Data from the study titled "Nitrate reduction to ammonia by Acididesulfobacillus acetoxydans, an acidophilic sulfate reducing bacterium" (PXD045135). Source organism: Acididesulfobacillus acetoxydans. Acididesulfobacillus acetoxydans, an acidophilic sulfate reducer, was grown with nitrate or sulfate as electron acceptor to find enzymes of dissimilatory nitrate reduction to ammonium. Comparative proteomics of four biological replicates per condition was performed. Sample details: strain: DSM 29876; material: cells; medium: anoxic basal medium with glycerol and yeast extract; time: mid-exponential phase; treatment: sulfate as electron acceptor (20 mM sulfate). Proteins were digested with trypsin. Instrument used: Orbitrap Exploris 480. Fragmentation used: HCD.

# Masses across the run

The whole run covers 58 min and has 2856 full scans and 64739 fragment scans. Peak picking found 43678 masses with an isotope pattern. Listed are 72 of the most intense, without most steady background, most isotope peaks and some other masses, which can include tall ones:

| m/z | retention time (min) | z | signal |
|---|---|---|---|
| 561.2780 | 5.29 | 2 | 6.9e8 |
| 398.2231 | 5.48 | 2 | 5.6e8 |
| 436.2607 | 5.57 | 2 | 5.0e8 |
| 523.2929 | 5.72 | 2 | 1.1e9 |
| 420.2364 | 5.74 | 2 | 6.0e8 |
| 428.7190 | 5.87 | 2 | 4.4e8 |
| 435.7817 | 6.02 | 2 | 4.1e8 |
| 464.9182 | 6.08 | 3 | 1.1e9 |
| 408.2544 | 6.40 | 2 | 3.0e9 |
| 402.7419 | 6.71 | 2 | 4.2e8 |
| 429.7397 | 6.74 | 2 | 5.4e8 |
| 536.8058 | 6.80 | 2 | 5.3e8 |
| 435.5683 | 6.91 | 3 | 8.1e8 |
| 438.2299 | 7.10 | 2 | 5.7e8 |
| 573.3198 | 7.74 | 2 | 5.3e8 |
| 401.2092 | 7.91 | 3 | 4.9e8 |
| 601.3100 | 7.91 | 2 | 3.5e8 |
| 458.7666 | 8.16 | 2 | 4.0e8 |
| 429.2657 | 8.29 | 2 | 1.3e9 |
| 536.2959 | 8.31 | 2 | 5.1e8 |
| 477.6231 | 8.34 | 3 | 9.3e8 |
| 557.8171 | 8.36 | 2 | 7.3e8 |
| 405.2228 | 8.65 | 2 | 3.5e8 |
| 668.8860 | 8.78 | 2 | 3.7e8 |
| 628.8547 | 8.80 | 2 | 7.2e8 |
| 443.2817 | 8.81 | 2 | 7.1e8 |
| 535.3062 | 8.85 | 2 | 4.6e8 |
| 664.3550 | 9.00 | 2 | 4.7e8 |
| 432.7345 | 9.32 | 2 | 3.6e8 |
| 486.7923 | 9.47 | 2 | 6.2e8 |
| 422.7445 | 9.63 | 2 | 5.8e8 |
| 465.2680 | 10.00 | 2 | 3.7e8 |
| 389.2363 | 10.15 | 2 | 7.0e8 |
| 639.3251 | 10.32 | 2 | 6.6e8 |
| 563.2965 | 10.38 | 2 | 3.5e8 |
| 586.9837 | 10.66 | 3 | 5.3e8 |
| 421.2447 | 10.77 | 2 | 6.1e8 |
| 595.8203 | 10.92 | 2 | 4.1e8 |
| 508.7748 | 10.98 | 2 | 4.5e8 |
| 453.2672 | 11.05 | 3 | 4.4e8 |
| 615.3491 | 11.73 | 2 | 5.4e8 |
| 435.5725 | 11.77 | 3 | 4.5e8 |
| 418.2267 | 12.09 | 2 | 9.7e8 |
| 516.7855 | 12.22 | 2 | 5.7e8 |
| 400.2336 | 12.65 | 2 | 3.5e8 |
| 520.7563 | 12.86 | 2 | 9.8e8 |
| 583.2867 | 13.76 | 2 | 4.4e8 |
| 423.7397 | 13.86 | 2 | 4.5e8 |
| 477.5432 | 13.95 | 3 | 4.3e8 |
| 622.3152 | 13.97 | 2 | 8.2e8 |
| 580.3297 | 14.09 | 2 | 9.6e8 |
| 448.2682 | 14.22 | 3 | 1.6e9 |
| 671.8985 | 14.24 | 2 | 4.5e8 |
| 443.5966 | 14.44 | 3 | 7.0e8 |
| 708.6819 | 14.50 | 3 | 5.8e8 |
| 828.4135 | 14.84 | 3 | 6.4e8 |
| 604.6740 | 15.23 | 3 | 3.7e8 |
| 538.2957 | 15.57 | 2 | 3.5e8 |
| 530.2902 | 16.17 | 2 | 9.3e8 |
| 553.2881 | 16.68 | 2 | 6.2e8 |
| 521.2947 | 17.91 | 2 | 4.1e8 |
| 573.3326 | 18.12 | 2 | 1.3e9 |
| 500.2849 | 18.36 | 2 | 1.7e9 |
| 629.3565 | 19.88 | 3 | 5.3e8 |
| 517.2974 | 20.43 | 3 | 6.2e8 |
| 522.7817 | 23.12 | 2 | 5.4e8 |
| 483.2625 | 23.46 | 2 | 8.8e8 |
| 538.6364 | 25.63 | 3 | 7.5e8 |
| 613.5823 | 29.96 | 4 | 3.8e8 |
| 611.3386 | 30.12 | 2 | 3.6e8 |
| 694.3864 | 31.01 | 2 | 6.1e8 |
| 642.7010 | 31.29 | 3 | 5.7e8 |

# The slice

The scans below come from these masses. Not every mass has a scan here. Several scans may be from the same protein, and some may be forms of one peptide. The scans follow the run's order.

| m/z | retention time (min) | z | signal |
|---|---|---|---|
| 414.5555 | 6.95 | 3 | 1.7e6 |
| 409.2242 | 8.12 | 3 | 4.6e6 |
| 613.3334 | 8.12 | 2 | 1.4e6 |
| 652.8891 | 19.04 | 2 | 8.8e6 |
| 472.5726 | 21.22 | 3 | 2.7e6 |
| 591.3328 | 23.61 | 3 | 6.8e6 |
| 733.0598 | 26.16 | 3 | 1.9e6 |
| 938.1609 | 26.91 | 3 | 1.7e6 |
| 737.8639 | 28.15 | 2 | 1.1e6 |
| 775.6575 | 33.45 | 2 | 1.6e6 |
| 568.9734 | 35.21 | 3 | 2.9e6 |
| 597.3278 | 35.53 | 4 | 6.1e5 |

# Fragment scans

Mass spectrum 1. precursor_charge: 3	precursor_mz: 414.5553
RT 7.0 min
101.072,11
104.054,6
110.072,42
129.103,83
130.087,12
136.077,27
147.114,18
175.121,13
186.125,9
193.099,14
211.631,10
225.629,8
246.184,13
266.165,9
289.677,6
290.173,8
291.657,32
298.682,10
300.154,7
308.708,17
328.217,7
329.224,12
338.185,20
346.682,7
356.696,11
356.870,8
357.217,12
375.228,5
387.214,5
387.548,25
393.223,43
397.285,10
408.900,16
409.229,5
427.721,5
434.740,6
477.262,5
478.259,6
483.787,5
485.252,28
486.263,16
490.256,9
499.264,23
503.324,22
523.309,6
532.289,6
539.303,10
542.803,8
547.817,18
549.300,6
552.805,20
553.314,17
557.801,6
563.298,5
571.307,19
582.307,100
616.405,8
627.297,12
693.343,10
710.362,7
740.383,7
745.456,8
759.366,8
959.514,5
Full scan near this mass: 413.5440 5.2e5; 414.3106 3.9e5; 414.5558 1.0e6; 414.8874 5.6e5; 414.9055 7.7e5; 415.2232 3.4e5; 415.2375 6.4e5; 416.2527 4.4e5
Ions assigned: 101.072: immonium Q; 104.054: immonium M; 136.077: immonium Y; 175.121: y1+; 291.657: y4++; 338.185: y2+; 393.223: p-CH4SO+++; 483.787: y7++; 485.252: y3+; 532.289: b5+; 539.303: y9-NH3++; 547.817: y9++; 582.307: y4+; 693.343: y5-NH3+; 710.362: y5+; 740.383: b7-NH3+
Best candidate: M[+15.9949]GAKKQPFYR
Certainty: near certain, 99%
From: Small ribosomal subunit protein bS16 (rpsP, A0A8S0Y430)
Further peaks fit a co-eluting peptide: HKTMEIKEVK [z=3] - 147.114: y1+; 246.184: y2+; 266.165: b2+; 375.228: y3+; 503.324: y4+; 616.405: y5+; 627.297: b5+

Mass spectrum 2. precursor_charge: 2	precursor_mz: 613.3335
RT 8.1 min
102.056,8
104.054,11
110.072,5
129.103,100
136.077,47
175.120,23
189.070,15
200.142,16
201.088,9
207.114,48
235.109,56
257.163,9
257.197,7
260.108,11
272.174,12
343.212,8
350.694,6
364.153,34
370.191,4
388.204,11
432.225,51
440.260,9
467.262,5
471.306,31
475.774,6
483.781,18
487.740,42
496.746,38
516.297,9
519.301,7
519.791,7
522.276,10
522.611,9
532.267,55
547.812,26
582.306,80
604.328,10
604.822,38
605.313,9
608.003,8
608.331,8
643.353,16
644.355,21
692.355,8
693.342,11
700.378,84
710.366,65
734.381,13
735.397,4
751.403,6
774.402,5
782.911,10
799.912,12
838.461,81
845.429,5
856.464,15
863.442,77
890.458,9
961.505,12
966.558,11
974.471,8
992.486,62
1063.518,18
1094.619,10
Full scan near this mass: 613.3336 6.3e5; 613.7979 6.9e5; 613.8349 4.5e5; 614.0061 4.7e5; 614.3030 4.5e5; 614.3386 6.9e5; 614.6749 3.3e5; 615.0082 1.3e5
Against scan 1, this peptide measures about 15.99 Da lighter. Shared peaks include scan 1's y1+, y4+, y5+, y7++ and y9++. Shifted by that mass: scan 1's b5+ to 516.297.
Ions assigned: 104.054: immonium M; 136.077: immonium Y; 175.120: y1+; 189.070: b2+; 257.163: int GAK; 260.108: b3+; 370.191: b4-H2O+; 388.204: b4+; 483.781: y7++; 516.297: b5+; 519.301: y8++; 547.812: y9++; 582.306: y4+; 604.328: p-H2O++; 604.822: p-NH3++; 644.355: b6+; 693.342: y5-NH3+; 710.366: y5+; 838.461: y6+; 966.558: y7+; 1094.619: y9+
Best candidate: MGAKKQPFYR
Certainty: near certain, 99%
From: Small ribosomal subunit protein bS16 (rpsP, A0A8S0Y430)

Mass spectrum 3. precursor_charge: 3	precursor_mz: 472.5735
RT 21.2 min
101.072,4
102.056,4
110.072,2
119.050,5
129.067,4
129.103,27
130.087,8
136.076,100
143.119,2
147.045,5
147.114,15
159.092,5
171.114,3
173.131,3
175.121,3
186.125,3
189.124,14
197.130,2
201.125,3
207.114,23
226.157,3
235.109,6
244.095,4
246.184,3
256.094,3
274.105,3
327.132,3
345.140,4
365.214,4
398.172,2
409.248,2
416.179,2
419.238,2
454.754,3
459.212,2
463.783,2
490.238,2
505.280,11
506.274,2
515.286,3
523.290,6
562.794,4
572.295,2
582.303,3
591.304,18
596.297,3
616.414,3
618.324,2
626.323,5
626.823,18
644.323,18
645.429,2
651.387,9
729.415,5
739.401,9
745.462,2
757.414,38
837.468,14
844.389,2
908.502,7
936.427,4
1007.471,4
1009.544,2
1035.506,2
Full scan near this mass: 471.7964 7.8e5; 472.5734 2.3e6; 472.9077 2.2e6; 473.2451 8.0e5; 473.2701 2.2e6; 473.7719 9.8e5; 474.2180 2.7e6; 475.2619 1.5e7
Ions assigned: 101.072: int AG-CO; 129.067: int AG; 129.103: y1-H2O+; 130.087: y1-NH3+; 136.076: immonium Y; 147.114: y1+; 159.092: immonium W; 207.114: a2+; 235.109: b2+; 244.095: int AGD; 246.184: y2+; 256.094: int GDT-H2O; 274.105: int GDT; 345.140: int AGDT; 409.248: y3+; 419.238: y6++; 454.754: y7++; 505.280: y8++; 523.290: y4+; 562.794: y9++; 582.303: y10-H2O++; 591.304: y10++; 626.823: y11++; 651.387: y5+; 837.468: y6+; 908.502: y7+; 1007.471: b9+; 1009.544: y8+
Best candidate: YAGDTAWKNYVK
Certainty: near certain, 99%
From: Tetratricopeptide repeat (DEACI_0240, A0A8S0WKU4)

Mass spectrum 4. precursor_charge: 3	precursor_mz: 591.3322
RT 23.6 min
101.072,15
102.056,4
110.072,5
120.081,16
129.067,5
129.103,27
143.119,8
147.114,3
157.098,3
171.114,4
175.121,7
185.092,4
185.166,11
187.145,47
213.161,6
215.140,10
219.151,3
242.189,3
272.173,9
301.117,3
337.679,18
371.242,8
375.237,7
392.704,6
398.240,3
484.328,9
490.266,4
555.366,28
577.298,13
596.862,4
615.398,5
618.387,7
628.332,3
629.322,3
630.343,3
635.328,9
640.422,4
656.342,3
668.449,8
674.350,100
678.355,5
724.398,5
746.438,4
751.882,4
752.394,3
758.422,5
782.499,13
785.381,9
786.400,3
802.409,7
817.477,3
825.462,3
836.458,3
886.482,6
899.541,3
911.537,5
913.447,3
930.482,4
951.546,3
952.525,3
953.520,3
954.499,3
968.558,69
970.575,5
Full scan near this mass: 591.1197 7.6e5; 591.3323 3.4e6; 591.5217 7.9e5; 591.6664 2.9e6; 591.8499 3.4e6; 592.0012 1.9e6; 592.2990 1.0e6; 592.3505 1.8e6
Ions assigned: 101.072: immonium Q; 175.121: y1+; 185.166: a2+; 213.161: b2+; 337.679: y6++; 371.242: b6++; 375.237: y3+; 392.704: y7-H2O++; 490.266: y4+; 577.298: y5+; 640.422: b5+; 656.342: y6-H2O+; 674.350: y6+; 785.381: y7-NH3+; 802.409: y7+; 899.541: b8+; 913.447: y9-NH3+; 970.575: b9+
Best candidate: VLKWLTTGAQPSDTVR
Certainty: near certain, 99%
From: Small ribosomal subunit protein bS16 (rpsP, A0A8S0Y430)
Further peaks fit a co-eluting peptide: RIEPLDTEAMAQIRK [z=3] - 147.114: y1+; 615.398: y5+; 724.398: b6+; 746.438: y6+; 817.477: y7+; 954.499: b8+

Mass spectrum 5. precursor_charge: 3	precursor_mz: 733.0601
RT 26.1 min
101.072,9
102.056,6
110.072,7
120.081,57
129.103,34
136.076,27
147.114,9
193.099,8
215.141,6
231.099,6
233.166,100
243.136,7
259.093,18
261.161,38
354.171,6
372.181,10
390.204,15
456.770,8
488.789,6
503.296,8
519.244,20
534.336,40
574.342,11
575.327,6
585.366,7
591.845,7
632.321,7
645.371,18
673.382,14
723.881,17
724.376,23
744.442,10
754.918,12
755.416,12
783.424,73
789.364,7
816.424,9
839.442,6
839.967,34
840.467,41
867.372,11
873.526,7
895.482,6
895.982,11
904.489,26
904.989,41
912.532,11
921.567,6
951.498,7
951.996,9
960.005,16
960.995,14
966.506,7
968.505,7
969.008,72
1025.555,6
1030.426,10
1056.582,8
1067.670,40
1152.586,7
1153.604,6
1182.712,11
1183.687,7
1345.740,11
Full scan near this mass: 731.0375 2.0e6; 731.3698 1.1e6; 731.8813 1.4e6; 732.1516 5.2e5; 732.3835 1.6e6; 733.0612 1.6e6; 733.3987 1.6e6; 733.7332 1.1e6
Ions assigned: 102.056: immonium E; 120.081: immonium F; 129.103: y1-H2O+; 136.076: immonium Y; 147.114: y1+; 215.141: int IE-CO; 231.099: int EE-CO; 233.166: a2+; 243.136: int IE; 259.093: int EE; 261.161: b2+; 372.181: int IEE; 390.204: b3+; 519.244: b4+; 534.336: y9++; 585.366: y5+; 591.845: y10++; 673.382: y11++; 754.918: y12++; 755.416: y12++ isotope; 783.424: y13++; 839.967: y14++; 840.467: y14++ isotope; 895.482: y15-H2O++; 895.982: y15-NH3++; 904.489: y15++; 904.989: y15++ isotope; 960.005: y16-H2O++; 969.008: y16++; 1025.555: y17++; 1067.670: y9+; 1345.740: y11+
Best candidate: FIEEIGYYDPTKRPEVLK
Certainty: near certain, 99%
From: Small ribosomal subunit protein bS16 (rpsP, A0A8S0Y430)

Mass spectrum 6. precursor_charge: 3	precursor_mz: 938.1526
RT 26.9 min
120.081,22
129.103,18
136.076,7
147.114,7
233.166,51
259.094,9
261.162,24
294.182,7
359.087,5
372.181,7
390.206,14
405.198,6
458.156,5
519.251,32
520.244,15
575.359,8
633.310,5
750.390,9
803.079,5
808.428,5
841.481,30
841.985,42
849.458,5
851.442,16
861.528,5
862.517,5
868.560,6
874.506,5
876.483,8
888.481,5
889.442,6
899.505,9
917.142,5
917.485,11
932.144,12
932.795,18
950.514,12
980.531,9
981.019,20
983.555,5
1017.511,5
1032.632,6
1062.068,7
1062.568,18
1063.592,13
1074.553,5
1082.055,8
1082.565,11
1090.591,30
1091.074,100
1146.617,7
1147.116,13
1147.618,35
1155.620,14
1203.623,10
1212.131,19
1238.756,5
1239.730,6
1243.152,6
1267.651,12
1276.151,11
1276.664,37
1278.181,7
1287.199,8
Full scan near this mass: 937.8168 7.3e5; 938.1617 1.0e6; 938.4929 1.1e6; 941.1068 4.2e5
Ions assigned: nothing assigned
Best candidate: not identified

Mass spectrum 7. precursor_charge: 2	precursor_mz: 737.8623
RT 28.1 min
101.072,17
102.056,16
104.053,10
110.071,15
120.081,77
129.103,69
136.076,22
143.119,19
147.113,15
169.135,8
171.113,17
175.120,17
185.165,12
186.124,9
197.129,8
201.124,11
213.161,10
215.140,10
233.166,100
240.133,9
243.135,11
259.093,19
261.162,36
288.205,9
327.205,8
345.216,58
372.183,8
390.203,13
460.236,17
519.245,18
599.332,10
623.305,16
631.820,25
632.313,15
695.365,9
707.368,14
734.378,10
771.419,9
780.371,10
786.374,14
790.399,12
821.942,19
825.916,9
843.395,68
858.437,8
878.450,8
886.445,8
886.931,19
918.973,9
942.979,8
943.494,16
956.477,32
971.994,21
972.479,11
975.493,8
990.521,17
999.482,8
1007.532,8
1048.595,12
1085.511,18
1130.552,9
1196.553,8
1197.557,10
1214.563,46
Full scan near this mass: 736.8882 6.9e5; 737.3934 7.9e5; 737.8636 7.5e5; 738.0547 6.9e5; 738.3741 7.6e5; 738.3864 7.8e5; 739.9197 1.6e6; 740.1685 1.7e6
Against scan 5, this peptide measures about 722.45 Da lighter. Shared peaks include scan 5's b2+, b3+, b4+ and y1+. Moved by the same mass: that scan's y9+ to 345.216 (y3+ here), y11+ to 623.305 (y5+ here).
Ions assigned: 102.056: immonium E; 120.081: immonium F; 129.103: y1-H2O+; 136.076: immonium Y; 143.119: int IG-CO; 147.113: y1+; 171.113: int IG; 215.140: int IE-CO; 233.166: a2+; 243.135: int IE; 259.093: int EE; 261.162: b2+; 327.205: y3-H2O+; 345.216: y3+; 390.203: b3+; 460.236: y4+; 519.245: b4+; 623.305: y5+; 786.374: y6+; 843.395: y7+; 956.477: y8+; 1085.511: y9+; 1196.553: y10-H2O+; 1197.557: y10-H2O+ isotope; 1214.563: y10+
Best candidate: FIEEIGYYDPTK
Certainty: near certain, 99%
From: Small ribosomal subunit protein bS16 (rpsP, A0A8S0Y430)

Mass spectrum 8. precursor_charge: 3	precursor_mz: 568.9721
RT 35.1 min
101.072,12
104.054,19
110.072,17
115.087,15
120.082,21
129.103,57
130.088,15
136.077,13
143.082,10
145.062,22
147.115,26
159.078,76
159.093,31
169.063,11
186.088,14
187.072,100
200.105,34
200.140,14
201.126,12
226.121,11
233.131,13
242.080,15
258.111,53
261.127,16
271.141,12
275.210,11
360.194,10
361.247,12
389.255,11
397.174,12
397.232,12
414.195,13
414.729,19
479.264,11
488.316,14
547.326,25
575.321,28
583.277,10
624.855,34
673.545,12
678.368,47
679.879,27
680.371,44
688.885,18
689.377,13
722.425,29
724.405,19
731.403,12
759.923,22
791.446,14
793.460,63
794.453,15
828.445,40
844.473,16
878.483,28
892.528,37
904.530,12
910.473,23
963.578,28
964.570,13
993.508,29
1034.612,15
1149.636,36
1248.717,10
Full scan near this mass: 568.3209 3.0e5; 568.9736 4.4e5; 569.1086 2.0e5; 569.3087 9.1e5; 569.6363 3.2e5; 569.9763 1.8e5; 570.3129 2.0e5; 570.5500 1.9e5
Ions assigned: 101.072: immonium Q; 115.087: int AA-CO; 120.082: immonium F; 129.103: y1-H2O+; 130.088: y1-NH3+; 143.082: int AA; 147.115: y1+; 159.078: a2+; 169.063: b2-H2O+; 187.072: b2+; 200.105: int AQ; 258.111: b3+; 271.141: int AAQ; 275.210: y2+; 389.255: y3+; 397.232: y7++; 488.316: y4+; 575.321: y11++; 624.855: y12++; 679.879: y13-H2O++; 680.371: y13-NH3++; 688.885: y13++; 722.425: y6+; 724.405: y14++; 759.923: y15++; 793.460: y7+; 892.528: y8+; 963.578: y9+; 1034.612: y10+; 1149.636: y11+; 1248.717: y12+
Best candidate: DAAAQVDAAVASFVNKK
Certainty: near certain, 99%
From: Tetratricopeptide repeat (DEACI_0240, A0A8S0WKU4)
Further peaks fit a co-eluting peptide: GSDSIMWTLK [z=2] - 145.062: b2+; 361.247: y3+; 547.326: y4+; 678.368: y5+; 878.483: y7+

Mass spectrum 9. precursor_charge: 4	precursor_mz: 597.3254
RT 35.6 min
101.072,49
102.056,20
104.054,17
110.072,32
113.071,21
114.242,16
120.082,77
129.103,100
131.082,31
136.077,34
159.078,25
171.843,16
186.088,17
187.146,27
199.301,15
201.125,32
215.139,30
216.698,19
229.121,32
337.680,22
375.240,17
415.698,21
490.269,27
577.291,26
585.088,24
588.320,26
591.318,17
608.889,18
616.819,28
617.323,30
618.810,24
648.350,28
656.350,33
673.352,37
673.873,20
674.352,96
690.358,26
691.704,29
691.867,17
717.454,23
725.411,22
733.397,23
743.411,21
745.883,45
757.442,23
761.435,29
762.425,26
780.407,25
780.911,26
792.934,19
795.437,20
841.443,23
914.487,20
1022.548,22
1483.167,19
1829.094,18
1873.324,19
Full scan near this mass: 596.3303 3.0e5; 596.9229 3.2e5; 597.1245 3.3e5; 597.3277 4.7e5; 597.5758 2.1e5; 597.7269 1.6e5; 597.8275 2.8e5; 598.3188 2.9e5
Compared with scan 4, this peptide measures about 614.30 Da heavier. Shared peaks include that scan's y3+, y4+, y5+, y6+ and y6++.
Ions assigned: 101.072: immonium Q; 102.056: immonium E; 201.125: a2+; 229.121: b2+; 337.680: y6++; 375.240: y3+; 490.269: y4+; 577.291: y5+; 591.318: y16+++; 656.350: y6-H2O+; 674.352: y6+; 780.407: y14++; 780.911: y14++ isotope; 792.934: b14++
Best candidate: IDEEKVLKWLTTGAQPSDTVR
Certainty: very likely, 90%
From: Small ribosomal subunit protein bS16 (rpsP, A0A8S0Y430)

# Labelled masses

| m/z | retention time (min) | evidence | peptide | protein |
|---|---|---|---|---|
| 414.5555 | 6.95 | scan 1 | M[+15.9949]GAKKQPFYR | rpsP |
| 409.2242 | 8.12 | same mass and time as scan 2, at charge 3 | MGAKKQPFYR | rpsP |
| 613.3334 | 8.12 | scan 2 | MGAKKQPFYR | rpsP |
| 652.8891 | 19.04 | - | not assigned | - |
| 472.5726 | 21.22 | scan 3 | YAGDTAWKNYVK | Tetratricopeptide repeat (A0A8S0WKU4) |
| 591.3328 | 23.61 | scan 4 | VLKWLTTGAQPSDTVR | rpsP |
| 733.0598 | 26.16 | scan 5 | FIEEIGYYDPTKRPEVLK | rpsP |
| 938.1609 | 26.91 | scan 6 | not assigned | - |
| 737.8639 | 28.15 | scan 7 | FIEEIGYYDPTK | rpsP |
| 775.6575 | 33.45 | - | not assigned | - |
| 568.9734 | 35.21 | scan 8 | DAAAQVDAAVASFVNKK | Tetratricopeptide repeat (A0A8S0WKU4) |
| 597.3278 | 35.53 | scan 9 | IDEEKVLKWLTTGAQPSDTVR | rpsP |

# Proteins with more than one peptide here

- Scans 1, 2, 4, 5, 7 and 9: 5 peptides of Small ribosomal subunit protein bS16 (rpsP, A0A8S0Y430). These scans cover residues 10-19 and 33-71 of its 87 residues.
- Scans 3 and 8: 2 peptides of Tetratricopeptide repeat (DEACI_0240, A0A8S0WKU4). These scans cover residues 61-72 and 80-96 of its 198 residues.